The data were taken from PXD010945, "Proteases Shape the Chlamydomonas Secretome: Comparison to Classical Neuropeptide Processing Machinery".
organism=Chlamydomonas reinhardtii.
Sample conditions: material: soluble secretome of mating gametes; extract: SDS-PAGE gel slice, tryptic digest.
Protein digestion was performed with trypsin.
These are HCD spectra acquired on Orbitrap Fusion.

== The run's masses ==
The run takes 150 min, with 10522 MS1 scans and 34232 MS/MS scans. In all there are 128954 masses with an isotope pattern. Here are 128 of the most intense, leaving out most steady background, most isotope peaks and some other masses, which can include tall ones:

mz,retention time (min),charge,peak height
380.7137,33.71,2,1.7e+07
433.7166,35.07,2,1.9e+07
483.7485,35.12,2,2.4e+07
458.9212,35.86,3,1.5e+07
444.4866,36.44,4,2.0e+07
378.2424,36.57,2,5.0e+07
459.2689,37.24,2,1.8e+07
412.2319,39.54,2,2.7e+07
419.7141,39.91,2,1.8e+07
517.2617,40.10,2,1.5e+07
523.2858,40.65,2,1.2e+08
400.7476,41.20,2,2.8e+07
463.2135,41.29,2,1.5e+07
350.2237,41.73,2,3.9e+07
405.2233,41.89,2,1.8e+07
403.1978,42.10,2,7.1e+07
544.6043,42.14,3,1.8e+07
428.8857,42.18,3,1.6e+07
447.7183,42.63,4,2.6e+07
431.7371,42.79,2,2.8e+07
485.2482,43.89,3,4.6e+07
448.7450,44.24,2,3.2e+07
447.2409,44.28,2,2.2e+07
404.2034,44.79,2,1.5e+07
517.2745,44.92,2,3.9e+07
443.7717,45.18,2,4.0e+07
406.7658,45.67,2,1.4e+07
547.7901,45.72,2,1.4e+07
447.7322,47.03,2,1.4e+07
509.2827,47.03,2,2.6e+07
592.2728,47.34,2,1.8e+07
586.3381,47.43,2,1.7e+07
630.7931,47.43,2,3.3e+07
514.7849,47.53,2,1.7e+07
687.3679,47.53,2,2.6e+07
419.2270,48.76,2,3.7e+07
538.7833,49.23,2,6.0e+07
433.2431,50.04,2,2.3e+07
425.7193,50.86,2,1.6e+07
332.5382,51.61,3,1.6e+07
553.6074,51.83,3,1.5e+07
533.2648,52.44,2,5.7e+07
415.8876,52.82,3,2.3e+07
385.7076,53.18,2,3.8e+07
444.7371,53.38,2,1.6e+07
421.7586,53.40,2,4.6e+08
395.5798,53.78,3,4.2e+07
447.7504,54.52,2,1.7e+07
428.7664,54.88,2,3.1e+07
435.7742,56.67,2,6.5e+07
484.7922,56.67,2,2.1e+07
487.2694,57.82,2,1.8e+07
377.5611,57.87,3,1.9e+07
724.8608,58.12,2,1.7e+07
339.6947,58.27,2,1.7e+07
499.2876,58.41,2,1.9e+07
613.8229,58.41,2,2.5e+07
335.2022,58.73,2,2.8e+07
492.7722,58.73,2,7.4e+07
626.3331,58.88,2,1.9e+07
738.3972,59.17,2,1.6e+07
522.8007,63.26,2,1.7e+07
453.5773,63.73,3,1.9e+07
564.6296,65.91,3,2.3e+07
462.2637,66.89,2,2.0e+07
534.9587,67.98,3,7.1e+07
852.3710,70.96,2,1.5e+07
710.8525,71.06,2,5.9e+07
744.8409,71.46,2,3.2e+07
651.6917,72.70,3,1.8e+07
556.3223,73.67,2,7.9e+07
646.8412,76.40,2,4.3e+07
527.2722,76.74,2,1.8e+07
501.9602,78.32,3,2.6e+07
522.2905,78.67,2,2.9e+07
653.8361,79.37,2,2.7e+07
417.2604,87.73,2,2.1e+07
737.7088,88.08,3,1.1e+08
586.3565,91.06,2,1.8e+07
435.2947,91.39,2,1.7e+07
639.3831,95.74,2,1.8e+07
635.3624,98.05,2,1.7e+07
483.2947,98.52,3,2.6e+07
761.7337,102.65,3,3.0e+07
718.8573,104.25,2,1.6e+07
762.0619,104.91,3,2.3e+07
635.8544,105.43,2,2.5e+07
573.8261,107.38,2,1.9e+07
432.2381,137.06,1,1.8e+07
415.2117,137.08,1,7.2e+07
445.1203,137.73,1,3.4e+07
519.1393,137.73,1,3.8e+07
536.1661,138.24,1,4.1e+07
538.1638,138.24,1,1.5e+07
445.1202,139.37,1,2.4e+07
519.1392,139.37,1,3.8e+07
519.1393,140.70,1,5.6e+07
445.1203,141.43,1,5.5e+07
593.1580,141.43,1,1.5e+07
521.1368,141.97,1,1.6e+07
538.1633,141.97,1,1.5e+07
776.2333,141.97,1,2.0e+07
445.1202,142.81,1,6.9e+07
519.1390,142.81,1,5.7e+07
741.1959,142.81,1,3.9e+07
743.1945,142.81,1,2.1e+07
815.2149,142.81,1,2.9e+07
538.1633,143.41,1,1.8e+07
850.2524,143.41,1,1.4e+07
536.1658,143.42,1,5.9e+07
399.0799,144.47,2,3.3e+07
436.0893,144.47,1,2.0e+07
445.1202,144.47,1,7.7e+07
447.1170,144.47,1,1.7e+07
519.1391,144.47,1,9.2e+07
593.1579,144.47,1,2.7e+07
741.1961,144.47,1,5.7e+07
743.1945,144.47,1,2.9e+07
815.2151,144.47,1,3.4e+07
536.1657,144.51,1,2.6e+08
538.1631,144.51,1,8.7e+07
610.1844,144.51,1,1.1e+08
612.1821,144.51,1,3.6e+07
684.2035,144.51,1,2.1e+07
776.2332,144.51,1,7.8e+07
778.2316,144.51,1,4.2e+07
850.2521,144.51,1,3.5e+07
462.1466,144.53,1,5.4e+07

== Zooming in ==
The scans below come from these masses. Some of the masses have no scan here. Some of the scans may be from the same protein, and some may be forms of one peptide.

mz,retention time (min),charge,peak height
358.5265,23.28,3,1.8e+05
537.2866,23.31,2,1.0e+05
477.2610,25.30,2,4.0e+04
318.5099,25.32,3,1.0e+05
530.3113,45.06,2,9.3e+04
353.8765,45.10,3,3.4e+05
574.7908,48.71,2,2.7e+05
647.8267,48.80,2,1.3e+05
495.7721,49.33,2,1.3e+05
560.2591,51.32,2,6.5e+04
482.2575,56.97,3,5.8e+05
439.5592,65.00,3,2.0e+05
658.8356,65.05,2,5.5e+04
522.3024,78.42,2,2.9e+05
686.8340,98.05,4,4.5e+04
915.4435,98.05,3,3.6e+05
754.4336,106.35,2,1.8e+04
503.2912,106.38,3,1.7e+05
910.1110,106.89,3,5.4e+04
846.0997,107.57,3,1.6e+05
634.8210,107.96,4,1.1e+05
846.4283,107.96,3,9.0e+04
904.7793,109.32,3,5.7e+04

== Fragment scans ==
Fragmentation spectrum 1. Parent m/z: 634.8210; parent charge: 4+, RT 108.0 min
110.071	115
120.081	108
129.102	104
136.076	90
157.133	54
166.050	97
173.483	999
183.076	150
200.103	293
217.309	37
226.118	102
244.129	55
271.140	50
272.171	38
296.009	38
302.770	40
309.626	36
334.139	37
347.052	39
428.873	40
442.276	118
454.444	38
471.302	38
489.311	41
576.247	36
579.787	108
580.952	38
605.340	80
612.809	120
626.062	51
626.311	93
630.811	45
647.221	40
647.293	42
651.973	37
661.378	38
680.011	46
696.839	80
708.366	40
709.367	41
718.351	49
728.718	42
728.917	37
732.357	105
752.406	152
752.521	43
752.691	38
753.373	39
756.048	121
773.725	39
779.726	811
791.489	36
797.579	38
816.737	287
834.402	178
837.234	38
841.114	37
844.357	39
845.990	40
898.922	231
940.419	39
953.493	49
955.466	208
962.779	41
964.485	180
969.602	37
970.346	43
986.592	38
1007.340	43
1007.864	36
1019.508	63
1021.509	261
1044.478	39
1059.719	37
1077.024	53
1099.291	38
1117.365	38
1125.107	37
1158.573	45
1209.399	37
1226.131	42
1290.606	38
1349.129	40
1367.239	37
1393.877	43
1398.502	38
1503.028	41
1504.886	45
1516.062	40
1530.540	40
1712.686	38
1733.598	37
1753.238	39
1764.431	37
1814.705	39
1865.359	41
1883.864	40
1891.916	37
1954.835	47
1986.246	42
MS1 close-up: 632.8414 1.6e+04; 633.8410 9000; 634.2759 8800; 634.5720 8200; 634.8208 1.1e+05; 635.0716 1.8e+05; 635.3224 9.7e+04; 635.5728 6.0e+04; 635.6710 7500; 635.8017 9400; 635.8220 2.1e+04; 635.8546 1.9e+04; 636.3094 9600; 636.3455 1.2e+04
Explained peaks:
ion	m/z
y2+	272.171
y4+	442.276
y5+	605.340
y6+	752.406
y8+	964.485
y9+	1021.509
y10+	1158.573
y10++	579.787
y12++	696.839
y13++	732.357
y15++	834.402
y16++	898.922
y17++	955.466
y18++	1019.508
y18+++	680.011
y19++	1077.024
y19+++	718.351
y20+++	756.048
y21+++	779.726
b2+	200.103
b3+	271.140
y17-H2O+	1891.916
b2-NH3+	183.076
DK internal	244.129
EGF internal	334.139
immonium H	110.071
immonium F	120.081
immonium Y	136.076
Best match: AQALDKLEGFASFHGPDFYGLPR
Est. probability: 0.99
Source protein: Dihydroorotase, mitochondrial (CHLRE_11g467550v5, A0A2K3D822)

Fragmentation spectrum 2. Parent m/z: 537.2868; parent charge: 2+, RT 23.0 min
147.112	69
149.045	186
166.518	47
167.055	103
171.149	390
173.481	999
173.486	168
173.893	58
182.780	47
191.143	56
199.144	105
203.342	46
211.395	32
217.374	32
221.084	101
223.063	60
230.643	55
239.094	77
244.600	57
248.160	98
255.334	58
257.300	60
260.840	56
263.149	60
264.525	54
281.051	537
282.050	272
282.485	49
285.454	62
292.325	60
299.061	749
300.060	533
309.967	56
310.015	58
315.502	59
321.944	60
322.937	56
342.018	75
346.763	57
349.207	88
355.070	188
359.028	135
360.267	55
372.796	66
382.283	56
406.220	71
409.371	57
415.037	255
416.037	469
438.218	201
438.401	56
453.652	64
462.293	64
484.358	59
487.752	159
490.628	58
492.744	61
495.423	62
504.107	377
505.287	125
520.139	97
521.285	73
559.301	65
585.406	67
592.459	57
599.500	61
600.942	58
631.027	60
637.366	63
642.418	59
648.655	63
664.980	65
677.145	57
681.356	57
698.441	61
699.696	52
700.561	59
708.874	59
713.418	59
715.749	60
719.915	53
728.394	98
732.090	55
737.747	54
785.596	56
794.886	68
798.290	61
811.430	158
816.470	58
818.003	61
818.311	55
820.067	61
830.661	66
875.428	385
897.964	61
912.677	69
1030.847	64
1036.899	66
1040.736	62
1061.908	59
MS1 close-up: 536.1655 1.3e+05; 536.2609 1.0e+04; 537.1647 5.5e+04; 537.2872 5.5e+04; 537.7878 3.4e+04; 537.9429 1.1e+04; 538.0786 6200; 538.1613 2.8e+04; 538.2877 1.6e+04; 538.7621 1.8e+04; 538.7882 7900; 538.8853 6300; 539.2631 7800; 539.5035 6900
Explained peaks:
ion	m/z
y1+	147.112
y2+	248.160
y3+	349.207
y4+	462.293
y6+	728.394
y7+	875.428
y7++	438.218
y8++	487.752
b2+	199.144
y7-CH4SO+	811.430
y7-CH4SO++	406.220
a2+	171.149
parent-CH4SO++	505.287
Best match: VVM[Oxidation]EHITTK
Est. probability: 0.90
Source protein: Dihydroorotase, mitochondrial (CHLRE_11g467550v5, A0A2K3D822)

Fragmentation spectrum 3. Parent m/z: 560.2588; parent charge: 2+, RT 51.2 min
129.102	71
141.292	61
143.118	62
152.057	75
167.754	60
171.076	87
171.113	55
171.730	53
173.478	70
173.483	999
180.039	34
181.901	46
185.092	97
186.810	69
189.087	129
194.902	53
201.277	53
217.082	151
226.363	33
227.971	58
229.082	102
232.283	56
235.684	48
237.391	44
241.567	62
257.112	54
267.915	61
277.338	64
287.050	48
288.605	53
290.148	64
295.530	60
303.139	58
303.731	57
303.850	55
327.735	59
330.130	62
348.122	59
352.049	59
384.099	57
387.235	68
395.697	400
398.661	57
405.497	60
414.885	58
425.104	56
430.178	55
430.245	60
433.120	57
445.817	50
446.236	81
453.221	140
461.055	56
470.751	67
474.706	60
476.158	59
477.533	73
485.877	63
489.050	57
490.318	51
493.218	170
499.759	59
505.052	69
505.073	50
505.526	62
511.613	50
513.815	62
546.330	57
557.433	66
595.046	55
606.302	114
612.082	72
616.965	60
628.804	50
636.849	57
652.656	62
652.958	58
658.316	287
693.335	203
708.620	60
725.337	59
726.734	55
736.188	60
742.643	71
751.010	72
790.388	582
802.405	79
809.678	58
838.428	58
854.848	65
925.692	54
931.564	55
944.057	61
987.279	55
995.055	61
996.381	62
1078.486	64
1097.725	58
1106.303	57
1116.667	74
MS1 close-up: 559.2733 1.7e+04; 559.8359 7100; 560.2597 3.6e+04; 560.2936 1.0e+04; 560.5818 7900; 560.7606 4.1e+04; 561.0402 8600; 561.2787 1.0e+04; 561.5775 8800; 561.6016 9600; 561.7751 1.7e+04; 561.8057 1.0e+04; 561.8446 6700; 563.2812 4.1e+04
Explained peaks:
ion	m/z
y4+	493.218
y5+	606.302
y6+	693.335
y7+	790.388
y7++	395.697
b2+	229.082
b3+	330.130
Best match: [Acetyl]-ADTPSLSC[Carbamidomethyl]AR
Est. probability: 0.99
Source protein: tRNA-binding domain-containing protein (CHLRE_03g145967v5, A0A2K3DVD7)

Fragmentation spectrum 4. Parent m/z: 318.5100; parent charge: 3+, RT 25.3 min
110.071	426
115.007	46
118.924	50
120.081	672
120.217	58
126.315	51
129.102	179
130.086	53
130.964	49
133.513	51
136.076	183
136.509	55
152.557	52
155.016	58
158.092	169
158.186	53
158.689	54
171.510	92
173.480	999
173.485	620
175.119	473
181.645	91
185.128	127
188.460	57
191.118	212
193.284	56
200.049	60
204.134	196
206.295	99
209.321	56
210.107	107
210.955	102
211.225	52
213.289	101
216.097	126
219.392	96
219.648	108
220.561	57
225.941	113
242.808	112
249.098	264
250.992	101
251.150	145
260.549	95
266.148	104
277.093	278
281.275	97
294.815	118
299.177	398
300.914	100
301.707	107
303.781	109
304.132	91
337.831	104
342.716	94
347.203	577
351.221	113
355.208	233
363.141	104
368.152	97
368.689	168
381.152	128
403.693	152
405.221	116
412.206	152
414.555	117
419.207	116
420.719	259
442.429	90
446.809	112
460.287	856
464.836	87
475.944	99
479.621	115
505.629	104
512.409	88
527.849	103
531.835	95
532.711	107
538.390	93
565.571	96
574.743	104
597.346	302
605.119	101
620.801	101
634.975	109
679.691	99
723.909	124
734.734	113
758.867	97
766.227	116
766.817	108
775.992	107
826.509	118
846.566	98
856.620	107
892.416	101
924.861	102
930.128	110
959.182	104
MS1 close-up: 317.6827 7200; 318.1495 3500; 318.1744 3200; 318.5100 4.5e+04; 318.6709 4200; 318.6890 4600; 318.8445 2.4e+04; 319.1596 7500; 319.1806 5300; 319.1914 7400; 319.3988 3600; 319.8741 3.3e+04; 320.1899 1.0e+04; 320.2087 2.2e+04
Explained peaks:
ion	m/z
y1+	175.119
y3+	347.203
y4+	460.287
y5+	597.346
y5++	299.177
y7++	420.719
y1-NH3+	158.092
y7-NH3++	412.206
NEH-H2O internal	363.141
NEH internal	381.152
immonium H	110.071
Best match: LNEHLATR
Est. probability: 0.99
Source protein: tRNA-binding domain-containing protein (CHLRE_03g145967v5, A0A2K3DVD7)

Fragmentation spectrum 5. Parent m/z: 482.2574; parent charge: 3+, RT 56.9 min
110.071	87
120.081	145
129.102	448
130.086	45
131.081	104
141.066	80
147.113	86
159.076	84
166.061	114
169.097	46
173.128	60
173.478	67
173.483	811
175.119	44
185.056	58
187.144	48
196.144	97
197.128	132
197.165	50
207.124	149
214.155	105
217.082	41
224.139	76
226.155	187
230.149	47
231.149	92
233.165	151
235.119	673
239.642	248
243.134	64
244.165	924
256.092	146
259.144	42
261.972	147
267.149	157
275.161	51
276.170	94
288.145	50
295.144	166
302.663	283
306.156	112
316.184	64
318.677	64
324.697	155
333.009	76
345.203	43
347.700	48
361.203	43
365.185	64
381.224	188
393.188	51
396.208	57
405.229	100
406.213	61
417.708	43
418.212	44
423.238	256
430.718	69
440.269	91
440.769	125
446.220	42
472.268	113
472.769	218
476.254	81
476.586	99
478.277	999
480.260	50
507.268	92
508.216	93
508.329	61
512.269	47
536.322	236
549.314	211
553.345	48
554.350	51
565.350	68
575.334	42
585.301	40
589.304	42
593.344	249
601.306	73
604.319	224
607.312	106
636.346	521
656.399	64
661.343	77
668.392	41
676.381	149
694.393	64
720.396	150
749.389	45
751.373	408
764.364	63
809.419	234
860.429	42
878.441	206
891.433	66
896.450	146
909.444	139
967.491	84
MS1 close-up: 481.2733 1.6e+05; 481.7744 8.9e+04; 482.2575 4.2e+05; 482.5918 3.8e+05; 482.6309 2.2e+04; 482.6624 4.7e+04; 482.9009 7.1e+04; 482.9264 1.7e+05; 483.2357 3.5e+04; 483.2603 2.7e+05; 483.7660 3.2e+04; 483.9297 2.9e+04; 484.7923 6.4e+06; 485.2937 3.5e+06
Explained peaks:
ion	m/z
y1+	147.113
y2+	244.165
y3+	381.224
y4+	478.277
y4++	239.642
y5+	549.314
y5++	275.161
y6+	636.346
y6++	318.677
y7+	751.373
y9+	909.444
y11++	585.301
b2+	276.170
b3+	423.238
b4+	536.322
b5+	593.344
b6+	694.393
b6++	347.700
b7+	809.419
b8+	896.450
b9+	967.491
b11++	601.306
y1-H2O+	129.102
y1-NH3+	130.086
y2-H2O+	226.155
y8-H2O++	417.708
y9-H2O+	891.433
y9-H2O++	446.220
b2-NH3+	259.144
b3-H2O+	405.229
b3-NH3+	406.213
b5-H2O+	575.334
b6-H2O+	676.381
b7-H2O++	396.208
b8-H2O+	878.441
a4+	508.329
a5+	565.350
parent-H2O+++	476.254
parent-NH3+++	476.586
GT-CO internal	131.081
GT-H2O internal	141.066
GT internal	159.076
AP internal	169.097
PH-CO internal	207.124
TD internal	217.082
PH internal	235.119
FF-CO internal	267.149
FF internal	295.144
APH internal	306.156
SAPH internal	393.188
immonium H	110.071
immonium F	120.081
y8-H2O++ 13C	418.212
Best match: KFFLGTDSAPHPK
Est. probability: 0.99
Source protein: Dihydroorotase, mitochondrial (CHLRE_11g467550v5, A0A2K3D822)

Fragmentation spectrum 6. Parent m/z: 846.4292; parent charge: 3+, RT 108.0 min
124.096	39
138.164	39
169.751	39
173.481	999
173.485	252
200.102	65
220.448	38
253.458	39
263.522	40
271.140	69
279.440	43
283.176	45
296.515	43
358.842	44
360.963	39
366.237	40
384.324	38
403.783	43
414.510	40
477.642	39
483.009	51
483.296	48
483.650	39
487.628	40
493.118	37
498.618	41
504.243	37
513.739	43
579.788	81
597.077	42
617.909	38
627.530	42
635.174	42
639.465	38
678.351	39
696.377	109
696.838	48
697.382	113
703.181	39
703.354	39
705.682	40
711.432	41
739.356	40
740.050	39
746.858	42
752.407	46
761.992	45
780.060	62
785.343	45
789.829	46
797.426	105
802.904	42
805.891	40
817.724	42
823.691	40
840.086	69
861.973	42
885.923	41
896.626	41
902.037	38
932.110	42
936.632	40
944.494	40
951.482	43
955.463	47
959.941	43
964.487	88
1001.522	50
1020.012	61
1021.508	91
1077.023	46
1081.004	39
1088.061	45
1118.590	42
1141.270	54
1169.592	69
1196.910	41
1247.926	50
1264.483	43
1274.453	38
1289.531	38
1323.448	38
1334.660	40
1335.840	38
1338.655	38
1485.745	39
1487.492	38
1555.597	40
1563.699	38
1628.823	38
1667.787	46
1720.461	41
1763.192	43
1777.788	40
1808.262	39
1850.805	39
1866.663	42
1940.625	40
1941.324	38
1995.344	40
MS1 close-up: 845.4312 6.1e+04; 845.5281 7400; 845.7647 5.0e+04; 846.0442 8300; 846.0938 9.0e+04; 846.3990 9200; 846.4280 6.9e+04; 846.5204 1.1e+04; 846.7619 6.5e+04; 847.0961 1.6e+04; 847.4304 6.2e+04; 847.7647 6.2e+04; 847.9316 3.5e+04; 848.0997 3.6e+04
Explained peaks:
ion	m/z
y6+	752.407
y8+	964.487
y9+	1021.508
y10++	579.788
y12++	696.838
y14++	805.891
y15+	1667.787
y17++	955.463
y19++	1077.023
b2+	200.102
b3+	271.140
parent-H2O+++	840.086
Best match: AQALDKLEGFASFHGPDFYGLPR picked at isotope +1
Est. probability: 0.90
Source protein: Dihydroorotase, mitochondrial (CHLRE_11g467550v5, A0A2K3D822)

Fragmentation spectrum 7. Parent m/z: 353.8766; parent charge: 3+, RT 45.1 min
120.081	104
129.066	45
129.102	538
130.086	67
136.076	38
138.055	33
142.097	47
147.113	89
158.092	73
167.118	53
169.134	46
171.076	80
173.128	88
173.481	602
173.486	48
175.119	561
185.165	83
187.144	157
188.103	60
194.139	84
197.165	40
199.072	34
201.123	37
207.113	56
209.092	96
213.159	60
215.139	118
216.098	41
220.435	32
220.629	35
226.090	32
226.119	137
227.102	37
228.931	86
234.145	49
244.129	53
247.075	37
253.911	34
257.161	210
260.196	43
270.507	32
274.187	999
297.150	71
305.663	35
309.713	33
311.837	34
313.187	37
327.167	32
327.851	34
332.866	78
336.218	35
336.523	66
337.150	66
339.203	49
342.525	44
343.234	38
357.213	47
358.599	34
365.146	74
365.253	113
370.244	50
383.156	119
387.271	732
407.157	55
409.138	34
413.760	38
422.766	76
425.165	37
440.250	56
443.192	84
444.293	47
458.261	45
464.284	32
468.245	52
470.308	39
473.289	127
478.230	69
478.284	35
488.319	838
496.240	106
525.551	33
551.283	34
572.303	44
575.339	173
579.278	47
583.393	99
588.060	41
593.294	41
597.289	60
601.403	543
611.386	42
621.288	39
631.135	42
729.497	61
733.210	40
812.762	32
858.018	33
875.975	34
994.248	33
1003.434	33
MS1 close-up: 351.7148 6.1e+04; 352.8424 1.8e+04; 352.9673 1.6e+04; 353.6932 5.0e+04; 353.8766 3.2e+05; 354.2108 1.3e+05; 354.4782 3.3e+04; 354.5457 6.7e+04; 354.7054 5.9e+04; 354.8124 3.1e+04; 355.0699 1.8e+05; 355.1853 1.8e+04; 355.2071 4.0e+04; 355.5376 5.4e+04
Explained peaks:
ion	m/z
y1+	175.119
y2+	274.187
y3+	387.271
y3++	194.139
y4+	488.319
y5+	601.403
y6+	729.497
y6++	365.253
y7++	422.766
y8++	473.289
b2+	216.098
b5+	572.303
y1-NH3+	158.092
y2-NH3+	257.161
y3-NH3+	370.244
y4-H2O+	470.308
y5-H2O+	583.393
y7-H2O++	413.760
y8-H2O++	464.284
b2-NH3+	199.072
a2+	188.103
LV-CO internal	185.165
LT-CO internal	187.144
LV internal	213.159
LT internal	215.139
DK internal	244.129
KLT internal	343.234
DKL internal	357.213
TDKL internal	458.261
Best match: NTDKLTLVR
Est. probability: 0.99
Source protein: Dihydroorotase, mitochondrial (CHLRE_11g467550v5, A0A2K3D822)

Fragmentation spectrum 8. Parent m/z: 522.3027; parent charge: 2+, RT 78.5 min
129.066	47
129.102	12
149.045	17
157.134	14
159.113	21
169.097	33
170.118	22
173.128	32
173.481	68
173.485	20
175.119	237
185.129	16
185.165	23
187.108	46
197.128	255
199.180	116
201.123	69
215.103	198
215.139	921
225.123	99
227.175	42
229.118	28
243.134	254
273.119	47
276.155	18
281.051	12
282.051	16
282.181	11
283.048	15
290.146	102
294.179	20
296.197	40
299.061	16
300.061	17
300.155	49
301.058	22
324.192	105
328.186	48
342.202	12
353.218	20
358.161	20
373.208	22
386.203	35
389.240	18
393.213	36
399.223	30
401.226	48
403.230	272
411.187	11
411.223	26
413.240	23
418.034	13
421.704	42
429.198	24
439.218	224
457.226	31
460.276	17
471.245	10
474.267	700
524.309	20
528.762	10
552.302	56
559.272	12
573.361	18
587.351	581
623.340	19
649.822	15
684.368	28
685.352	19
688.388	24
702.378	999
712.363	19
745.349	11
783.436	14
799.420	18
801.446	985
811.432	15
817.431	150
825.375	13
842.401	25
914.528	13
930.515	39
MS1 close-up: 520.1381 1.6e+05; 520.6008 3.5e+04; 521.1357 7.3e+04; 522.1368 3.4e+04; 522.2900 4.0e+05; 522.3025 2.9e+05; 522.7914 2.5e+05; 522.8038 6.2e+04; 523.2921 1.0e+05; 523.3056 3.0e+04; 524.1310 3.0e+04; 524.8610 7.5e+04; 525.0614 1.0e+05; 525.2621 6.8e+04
Explained peaks:
ion	m/z
y2+	276.155
y3+	389.240
y4+	460.276
y5+	573.361
y6+	688.388
y7+	817.431
y8+	930.515
b2+	227.175
b4+	471.245
y1-H2O+	129.102
y7-H2O+	799.420
a2+	199.180
Best match: LLEDLALEK
Est. probability: 0.90
Source protein: Uncharacterized protein (CHLRE_07g333150v5, A0A2K3DK07)

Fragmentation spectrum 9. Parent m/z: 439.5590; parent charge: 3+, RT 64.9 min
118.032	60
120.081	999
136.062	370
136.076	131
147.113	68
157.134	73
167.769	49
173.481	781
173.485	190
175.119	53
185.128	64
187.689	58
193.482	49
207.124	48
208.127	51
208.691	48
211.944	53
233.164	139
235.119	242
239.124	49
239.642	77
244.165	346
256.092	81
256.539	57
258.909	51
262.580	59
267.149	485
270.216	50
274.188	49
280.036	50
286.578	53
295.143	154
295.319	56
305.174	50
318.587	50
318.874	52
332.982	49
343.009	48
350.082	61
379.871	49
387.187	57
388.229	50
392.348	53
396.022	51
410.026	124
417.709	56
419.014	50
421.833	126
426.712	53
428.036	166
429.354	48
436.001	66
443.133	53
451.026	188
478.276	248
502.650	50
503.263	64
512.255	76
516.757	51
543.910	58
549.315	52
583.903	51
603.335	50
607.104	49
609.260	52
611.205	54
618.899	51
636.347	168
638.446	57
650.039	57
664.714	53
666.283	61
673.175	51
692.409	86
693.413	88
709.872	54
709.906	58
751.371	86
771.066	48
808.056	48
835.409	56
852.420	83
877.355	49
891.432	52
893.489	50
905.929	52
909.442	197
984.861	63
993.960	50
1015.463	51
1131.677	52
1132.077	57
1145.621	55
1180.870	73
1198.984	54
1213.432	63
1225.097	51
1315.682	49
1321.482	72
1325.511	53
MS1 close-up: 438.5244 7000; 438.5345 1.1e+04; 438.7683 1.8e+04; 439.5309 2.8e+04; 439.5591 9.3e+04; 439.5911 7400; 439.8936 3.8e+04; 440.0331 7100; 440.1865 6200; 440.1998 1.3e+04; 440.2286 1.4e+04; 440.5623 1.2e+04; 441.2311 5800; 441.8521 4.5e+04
Relative to scan 5, this peptide measures about 128.10 Da lighter. The peaks in common include scan 5's y1+, y2+, y4+, y4++, y5+, y6+, y7+ and y9+. Moved by the same mass: scan 5's b3+ to 295.143 (b2+ here).
Explained peaks:
ion	m/z
y1+	147.113
y2+	244.165
y4+	478.276
y4++	239.642
y5+	549.315
y6+	636.347
y7+	751.371
y8+	852.420
y8++	426.712
y9+	909.442
b2+	295.143
y8-H2O++	417.709
y9-H2O+	891.432
a2+	267.149
LGTD internal	387.187
immonium F	120.081
Best match: FFLGTDSAPHPK
Est. probability: 0.99
Source protein: Dihydroorotase, mitochondrial (CHLRE_11g467550v5, A0A2K3D822)

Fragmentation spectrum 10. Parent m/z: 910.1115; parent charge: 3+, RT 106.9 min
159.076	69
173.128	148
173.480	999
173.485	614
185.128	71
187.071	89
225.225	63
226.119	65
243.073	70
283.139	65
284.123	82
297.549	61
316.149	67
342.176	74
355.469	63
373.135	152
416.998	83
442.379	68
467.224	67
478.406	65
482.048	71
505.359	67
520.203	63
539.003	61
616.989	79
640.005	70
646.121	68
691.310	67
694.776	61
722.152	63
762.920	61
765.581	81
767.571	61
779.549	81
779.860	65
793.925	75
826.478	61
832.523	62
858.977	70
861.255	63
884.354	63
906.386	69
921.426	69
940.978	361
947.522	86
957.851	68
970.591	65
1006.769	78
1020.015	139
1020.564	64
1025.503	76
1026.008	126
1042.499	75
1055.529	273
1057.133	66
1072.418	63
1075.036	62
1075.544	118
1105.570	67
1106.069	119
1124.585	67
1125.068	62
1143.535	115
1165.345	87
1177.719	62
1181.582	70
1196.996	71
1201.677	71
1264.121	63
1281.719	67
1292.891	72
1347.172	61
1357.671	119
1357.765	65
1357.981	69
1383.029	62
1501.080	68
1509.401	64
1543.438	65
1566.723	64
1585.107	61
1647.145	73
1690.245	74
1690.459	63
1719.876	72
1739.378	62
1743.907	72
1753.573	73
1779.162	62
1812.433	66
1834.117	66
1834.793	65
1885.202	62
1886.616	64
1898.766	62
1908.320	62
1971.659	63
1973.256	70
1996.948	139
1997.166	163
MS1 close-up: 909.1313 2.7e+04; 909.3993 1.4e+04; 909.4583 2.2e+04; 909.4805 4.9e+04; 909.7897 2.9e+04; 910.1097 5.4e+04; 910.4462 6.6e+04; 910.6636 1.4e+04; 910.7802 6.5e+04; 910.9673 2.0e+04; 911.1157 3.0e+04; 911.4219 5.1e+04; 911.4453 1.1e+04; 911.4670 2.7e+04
Explained peaks:
ion	m/z
y8+	1042.499
y9+	1143.535
y11+	1357.671
y17++	940.978
y19++	1020.015
y20++	1055.529
b2+	187.071
b4+	373.135
b5+	520.203
a2+	159.076
Best match: DAADFVASAPANVAATITPQHM[Oxidation]LMNR
Est. probability: 0.45
Close rivals: DAADFVASAPANVAATITPQHMLM[Oxidation]NR, 0.45
The peaks do not settle the modification site.
Source protein: Dihydroorotase, mitochondrial (CHLRE_11g467550v5, A0A2K3D822)

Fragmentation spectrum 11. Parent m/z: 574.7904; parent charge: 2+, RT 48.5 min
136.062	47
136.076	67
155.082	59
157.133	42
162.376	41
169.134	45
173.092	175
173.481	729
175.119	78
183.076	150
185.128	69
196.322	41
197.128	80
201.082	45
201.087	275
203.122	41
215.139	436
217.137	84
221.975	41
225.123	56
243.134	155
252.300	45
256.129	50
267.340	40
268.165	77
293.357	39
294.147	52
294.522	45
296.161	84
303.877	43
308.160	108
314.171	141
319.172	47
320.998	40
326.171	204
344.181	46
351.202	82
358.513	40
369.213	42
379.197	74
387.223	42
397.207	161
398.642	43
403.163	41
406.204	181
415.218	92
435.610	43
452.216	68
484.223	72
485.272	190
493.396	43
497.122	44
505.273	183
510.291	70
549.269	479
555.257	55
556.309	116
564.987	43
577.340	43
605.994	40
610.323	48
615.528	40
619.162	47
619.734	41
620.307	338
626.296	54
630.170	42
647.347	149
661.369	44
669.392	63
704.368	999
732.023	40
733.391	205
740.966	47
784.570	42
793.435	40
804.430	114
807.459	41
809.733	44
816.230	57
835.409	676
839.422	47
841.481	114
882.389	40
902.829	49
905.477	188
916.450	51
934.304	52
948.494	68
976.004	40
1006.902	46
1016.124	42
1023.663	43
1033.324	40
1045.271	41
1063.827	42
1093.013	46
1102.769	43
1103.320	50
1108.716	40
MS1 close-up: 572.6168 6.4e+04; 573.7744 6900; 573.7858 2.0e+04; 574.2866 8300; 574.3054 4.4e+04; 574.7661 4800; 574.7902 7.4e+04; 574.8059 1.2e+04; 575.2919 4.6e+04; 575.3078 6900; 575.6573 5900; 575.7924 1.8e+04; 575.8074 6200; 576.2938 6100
Explained peaks:
ion	m/z
y1+	175.119
y3+	319.172
y4+	406.204
y5+	505.273
y7+	647.347
y8+	704.368
y9+	835.409
y10+	948.494
b2+	201.087
b3+	314.171
b2-H2O+	183.076
b3-H2O+	296.161
b5-H2O+	484.223
b6-H2O+	555.257
b7-H2O+	626.296
a2+	173.092
Best match: EAIMGAAVSGSR
Est. probability: 0.99
Source protein: Dihydroorotase, mitochondrial (CHLRE_11g467550v5, A0A2K3D822)
Apparently also in the isolation window: EITALAPSAM[Oxidation]K [z=2] - b2+ 243.134, y2+ 294.147, b3+ 344.181, b4+ 415.218, y4+ 452.216, y5+ 549.269, y6+ 620.307, y7+ 733.391, y8+ 804.430, y9+ 905.477

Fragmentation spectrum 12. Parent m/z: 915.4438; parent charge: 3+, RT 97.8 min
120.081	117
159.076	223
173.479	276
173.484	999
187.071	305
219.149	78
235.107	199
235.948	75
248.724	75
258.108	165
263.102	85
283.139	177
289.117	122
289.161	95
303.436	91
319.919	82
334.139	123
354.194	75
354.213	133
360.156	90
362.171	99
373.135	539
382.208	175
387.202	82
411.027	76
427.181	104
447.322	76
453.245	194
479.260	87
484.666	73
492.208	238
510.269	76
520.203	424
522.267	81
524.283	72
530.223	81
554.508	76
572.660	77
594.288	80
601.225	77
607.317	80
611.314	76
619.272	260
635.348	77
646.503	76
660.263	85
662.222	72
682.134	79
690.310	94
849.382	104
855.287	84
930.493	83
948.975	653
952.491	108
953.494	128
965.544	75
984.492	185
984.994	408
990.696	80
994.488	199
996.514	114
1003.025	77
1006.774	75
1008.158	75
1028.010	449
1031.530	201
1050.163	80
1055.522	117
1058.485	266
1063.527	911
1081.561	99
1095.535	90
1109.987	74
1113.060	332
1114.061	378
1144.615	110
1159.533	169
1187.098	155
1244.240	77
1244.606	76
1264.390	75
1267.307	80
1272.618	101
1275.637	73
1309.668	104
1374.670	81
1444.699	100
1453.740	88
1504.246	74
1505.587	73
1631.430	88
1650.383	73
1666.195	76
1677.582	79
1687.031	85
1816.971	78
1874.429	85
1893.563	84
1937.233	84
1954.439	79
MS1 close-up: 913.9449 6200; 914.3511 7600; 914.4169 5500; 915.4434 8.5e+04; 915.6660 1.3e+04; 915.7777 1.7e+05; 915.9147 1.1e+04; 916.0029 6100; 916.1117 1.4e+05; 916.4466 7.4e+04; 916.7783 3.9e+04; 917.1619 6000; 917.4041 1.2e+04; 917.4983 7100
Explained peaks:
ion	m/z
y2+	289.161
y8+	1058.485
y9+	1159.533
y10+	1272.618
y12+	1444.699
y17++	948.975
y18++	984.492
y19++	1028.010
y20++	1063.527
y21++	1113.060
b2+	187.071
b3+	258.108
b4+	373.135
b5+	520.203
b6+	619.272
b7+	690.310
y8-CH4SO+	994.488
y9-CH4SO+	1095.535
y11-CH4SO+	1309.668
y18-CH4SO++	952.491
y20-CH4SO++	1031.530
a2+	159.076
a5+	492.208
PAN internal	283.139
ADF internal	334.139
DFV internal	362.171
PANV internal	382.208
PANVA internal	453.245
PANVAA internal	524.283
immonium F	120.081
y18++ 13C	984.994
Best match: DAADFVASAPANVAATITPQHM[Oxidation]LM[Oxidation]NR
Est. probability: 0.99
Source protein: Dihydroorotase, mitochondrial (CHLRE_11g467550v5, A0A2K3D822)

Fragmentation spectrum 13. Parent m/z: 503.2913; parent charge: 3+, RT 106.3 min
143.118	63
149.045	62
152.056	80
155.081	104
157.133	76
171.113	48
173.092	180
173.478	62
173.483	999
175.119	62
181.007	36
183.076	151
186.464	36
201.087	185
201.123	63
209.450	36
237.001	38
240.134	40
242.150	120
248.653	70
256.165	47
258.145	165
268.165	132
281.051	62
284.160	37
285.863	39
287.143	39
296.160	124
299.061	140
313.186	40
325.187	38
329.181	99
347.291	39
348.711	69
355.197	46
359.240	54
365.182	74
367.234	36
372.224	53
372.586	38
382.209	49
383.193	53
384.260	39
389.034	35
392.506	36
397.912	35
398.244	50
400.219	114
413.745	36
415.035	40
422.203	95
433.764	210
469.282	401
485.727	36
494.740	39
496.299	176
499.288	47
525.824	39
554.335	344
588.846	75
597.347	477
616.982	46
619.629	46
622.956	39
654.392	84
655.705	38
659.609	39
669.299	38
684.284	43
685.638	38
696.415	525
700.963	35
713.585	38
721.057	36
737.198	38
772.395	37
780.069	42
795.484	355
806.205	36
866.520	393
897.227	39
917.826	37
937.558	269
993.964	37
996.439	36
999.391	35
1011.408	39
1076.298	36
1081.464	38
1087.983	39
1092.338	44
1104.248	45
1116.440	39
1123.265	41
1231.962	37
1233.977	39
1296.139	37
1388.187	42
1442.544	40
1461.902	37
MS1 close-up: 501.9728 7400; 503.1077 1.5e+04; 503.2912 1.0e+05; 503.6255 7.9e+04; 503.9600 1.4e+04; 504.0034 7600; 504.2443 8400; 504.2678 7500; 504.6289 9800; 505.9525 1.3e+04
Explained peaks:
ion	m/z
y1+	175.119
y3+	359.240
y4+	496.299
y4++	248.653
y5+	597.347
y6+	696.415
y6++	348.711
y7+	795.484
y7++	398.244
y8+	866.520
y8++	433.764
y9+	937.558
y9++	469.282
y10++	525.824
y11++	554.335
y13++	654.392
b2+	201.087
y12-H2O++	588.846
b2-H2O+	183.076
b3-H2O+	296.160
b4-H2O+	383.193
a2+	173.092
GL-CO internal	143.118
GL internal	171.113
IS internal	201.123
ISG-H2O internal	240.134
GLA internal	242.150
LAA internal	256.165
ISG internal	258.145
GLAA internal	313.186
AISG internal	329.181
Best match: EAISGLAAVVTHLAR
Est. probability: 0.99
Source protein: tRNA-binding domain-containing protein (CHLRE_03g145967v5, A0A2K3DVD7)

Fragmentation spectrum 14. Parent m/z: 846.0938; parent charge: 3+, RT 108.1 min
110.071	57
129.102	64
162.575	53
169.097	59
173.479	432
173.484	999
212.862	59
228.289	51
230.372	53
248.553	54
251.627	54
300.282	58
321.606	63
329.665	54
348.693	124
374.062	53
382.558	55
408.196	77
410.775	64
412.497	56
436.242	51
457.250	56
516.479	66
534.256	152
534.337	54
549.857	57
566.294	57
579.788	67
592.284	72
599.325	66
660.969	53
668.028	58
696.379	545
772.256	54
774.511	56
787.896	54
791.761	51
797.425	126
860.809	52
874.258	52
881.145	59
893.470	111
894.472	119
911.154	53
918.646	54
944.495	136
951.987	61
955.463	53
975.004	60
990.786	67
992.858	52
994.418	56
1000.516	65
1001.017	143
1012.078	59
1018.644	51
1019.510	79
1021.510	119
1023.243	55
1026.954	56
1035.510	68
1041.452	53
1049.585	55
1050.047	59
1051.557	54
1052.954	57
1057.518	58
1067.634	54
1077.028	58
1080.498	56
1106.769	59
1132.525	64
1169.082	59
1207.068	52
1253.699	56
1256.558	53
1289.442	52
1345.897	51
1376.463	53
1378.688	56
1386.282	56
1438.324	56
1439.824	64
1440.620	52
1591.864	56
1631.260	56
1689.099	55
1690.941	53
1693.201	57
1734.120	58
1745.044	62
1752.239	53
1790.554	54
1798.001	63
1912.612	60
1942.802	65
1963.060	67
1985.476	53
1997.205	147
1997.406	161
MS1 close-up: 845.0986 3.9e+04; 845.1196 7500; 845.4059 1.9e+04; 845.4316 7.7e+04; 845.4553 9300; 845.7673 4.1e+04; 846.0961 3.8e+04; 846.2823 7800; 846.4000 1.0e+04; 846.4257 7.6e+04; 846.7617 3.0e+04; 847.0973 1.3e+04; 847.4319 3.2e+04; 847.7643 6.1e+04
The same neutral mass as scan 1, at another charge and at about the same time. Recurring here: scan 1's y9+, y10++, y17++, y18++ and y19++.
Explained peaks:
ion	m/z
y9+	1021.510
y10++	579.788
y17++	955.463
y18++	1019.510
y19++	1077.028
y21++	1169.082
b13+	1378.688
immonium H	110.071
Best match: AQALDKLEGFASFHGPDFYGLPR
Est. probability: 0.90
Source protein: Dihydroorotase, mitochondrial (CHLRE_11g467550v5, A0A2K3D822)
Apparently also in the isolation window: ATDFVVDGPGKLEM[Oxidation]IFTPAAGGAPR [z=3] - y5+ 457.250, b5+ 534.256, y7+ 599.325, y8+ 696.379, y9+ 797.425, y10+ 944.495

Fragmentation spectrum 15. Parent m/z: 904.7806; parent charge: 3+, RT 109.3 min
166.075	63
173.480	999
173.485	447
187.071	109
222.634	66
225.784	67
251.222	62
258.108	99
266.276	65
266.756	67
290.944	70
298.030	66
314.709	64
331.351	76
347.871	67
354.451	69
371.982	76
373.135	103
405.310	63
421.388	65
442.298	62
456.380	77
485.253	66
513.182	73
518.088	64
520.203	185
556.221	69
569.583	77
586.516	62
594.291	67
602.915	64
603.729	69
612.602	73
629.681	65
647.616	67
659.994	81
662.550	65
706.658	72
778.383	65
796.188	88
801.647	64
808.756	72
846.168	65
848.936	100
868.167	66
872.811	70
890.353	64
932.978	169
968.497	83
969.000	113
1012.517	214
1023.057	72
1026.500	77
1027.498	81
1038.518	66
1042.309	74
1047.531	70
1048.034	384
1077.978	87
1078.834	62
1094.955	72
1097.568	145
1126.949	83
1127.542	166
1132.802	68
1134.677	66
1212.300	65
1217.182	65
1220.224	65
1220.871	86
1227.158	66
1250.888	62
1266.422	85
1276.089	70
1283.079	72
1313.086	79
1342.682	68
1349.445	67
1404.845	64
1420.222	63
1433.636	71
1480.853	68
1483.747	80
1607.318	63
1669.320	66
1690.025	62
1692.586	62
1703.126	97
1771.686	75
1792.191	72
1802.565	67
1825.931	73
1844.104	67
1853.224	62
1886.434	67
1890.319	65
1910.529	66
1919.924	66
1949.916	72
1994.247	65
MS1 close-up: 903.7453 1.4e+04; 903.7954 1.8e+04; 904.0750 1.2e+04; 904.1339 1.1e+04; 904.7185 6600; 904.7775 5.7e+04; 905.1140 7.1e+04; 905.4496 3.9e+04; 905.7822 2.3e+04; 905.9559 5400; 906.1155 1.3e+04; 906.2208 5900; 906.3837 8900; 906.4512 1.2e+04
Relative to scan 12, the neutral mass is about 31.99 Da lighter. Shared peaks include scan 12's b2+, b3+, b4+ and b5+. Shifted by that mass, divided by the ion's charge: scan 12's y8+ to 1026.500, y9+ to 1127.542, y17++ to 932.978, y18++ to 968.497, y20++ to 1047.531.
Explained peaks:
ion	m/z
y8+	1026.500
y9+	1127.542
y13+	1483.747
y15++	848.936
y17++	932.978
y18++	968.497
y20++	1047.531
b2+	187.071
b3+	258.108
b4+	373.135
b5+	520.203
y20-H2O++	1038.518
y18++ 13C	969.000
y8+ 13C	1027.498
Best match: DAADFVASAPANVAATITPQHMLMNR
Est. probability: 0.90
Source protein: Dihydroorotase, mitochondrial (CHLRE_11g467550v5, A0A2K3D822)

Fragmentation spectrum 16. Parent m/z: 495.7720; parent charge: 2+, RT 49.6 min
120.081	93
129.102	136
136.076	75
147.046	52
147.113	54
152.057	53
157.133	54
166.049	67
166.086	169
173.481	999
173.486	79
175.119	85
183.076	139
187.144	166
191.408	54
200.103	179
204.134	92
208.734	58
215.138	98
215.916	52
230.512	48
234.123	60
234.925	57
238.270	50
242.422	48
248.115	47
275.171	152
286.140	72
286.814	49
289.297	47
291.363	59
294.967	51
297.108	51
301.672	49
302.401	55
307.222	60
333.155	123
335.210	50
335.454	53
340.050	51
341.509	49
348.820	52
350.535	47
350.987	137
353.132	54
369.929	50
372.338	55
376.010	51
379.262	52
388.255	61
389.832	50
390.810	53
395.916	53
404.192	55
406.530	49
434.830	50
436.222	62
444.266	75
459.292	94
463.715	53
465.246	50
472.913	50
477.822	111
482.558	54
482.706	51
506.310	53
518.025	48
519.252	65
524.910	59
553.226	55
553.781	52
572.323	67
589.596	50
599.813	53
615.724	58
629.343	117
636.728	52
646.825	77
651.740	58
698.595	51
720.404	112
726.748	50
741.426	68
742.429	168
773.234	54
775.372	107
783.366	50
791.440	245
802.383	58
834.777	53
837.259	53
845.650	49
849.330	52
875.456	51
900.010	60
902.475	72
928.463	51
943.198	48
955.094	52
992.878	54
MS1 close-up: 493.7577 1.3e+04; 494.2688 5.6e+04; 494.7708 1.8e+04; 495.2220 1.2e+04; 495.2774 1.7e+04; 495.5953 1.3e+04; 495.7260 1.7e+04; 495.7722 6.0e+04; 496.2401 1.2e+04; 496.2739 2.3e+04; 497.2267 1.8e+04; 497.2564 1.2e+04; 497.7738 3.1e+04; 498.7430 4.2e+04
Explained peaks:
ion	m/z
y1+	147.113
y2+	204.134
y3+	275.171
y4+	388.255
y5+	459.292
y7+	720.404
y8+	791.440
b2+	200.103
y1-H2O+	129.102
y9-NH3+	902.475
b2-NH3+	183.076
immonium F	120.081
Best match: AQANFALAGK
Est. probability: 0.99
Source protein: Uncharacterized protein (CHLRE_07g333150v5, A0A2K3DK07)

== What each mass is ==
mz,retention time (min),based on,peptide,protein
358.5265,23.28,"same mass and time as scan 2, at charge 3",VVM[Oxidation]EHITTK,"Dihydroorotase, mitochondrial (A0A2K3D822)"
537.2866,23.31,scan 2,VVM[Oxidation]EHITTK,"Dihydroorotase, mitochondrial (A0A2K3D822)"
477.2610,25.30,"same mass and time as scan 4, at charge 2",LNEHLATR,tRNA-binding domain-containing protein (A0A2K3DVD7)
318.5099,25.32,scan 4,LNEHLATR,tRNA-binding domain-containing protein (A0A2K3DVD7)
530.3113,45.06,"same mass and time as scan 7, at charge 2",NTDKLTLVR,"Dihydroorotase, mitochondrial (A0A2K3D822)"
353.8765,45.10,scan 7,NTDKLTLVR,"Dihydroorotase, mitochondrial (A0A2K3D822)"
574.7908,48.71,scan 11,EAIMGAAVSGSR,"Dihydroorotase, mitochondrial (A0A2K3D822)"
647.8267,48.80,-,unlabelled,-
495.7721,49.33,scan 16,AQANFALAGK,Uncharacterized protein (A0A2K3DK07)
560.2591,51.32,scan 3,[Acetyl]-ADTPSLSC[Carbamidomethyl]AR,tRNA-binding domain-containing protein (A0A2K3DVD7)
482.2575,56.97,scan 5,KFFLGTDSAPHPK,"Dihydroorotase, mitochondrial (A0A2K3D822)"
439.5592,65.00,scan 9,FFLGTDSAPHPK,"Dihydroorotase, mitochondrial (A0A2K3D822)"
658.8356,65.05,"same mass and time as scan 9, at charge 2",FFLGTDSAPHPK,"Dihydroorotase, mitochondrial (A0A2K3D822)"
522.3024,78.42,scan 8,LLEDLALEK,Uncharacterized protein (A0A2K3DK07)
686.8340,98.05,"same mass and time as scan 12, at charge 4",DAADFVASAPANVAATITPQHM[Oxidation]LM[Oxidation]NR,"Dihydroorotase, mitochondrial (A0A2K3D822)"
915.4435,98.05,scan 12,DAADFVASAPANVAATITPQHM[Oxidation]LM[Oxidation]NR,"Dihydroorotase, mitochondrial (A0A2K3D822)"
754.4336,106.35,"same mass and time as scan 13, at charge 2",EAISGLAAVVTHLAR,tRNA-binding domain-containing protein (A0A2K3DVD7)
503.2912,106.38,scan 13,EAISGLAAVVTHLAR,tRNA-binding domain-containing protein (A0A2K3DVD7)
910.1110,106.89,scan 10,DAADFVASAPANVAATITPQHM[Oxidation]LMNR (site uncertain),"Dihydroorotase, mitochondrial (A0A2K3D822)"
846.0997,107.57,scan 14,AQALDKLEGFASFHGPDFYGLPR,"Dihydroorotase, mitochondrial (A0A2K3D822)"
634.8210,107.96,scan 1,AQALDKLEGFASFHGPDFYGLPR,"Dihydroorotase, mitochondrial (A0A2K3D822)"
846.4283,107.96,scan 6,AQALDKLEGFASFHGPDFYGLPR picked at isotope +1,"Dihydroorotase, mitochondrial (A0A2K3D822)"
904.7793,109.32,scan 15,DAADFVASAPANVAATITPQHMLMNR,"Dihydroorotase, mitochondrial (A0A2K3D822)"

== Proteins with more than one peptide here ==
- Scans 1, 2, 5, 6, 7, 9, 10, 11, 12, 14 and 15: 7 peptides of Dihydroorotase, mitochondrial (CHLRE_11g467550v5, A0A2K3D822). These scans cover residues 216-250, 275-299 and 328-359 of its 390 residues.
- Scans 3, 4 and 13: 3 peptides of tRNA-binding domain-containing protein (CHLRE_03g145967v5, A0A2K3DVD7). These scans cover residues 2-11, 38-52 and 93-100 of its 443 residues.
- Scans 8 and 16: 2 peptides of Uncharacterized protein (CHLRE_07g333150v5, A0A2K3DK07). These scans cover residues 4-12 and 42-51 of its 252 residues.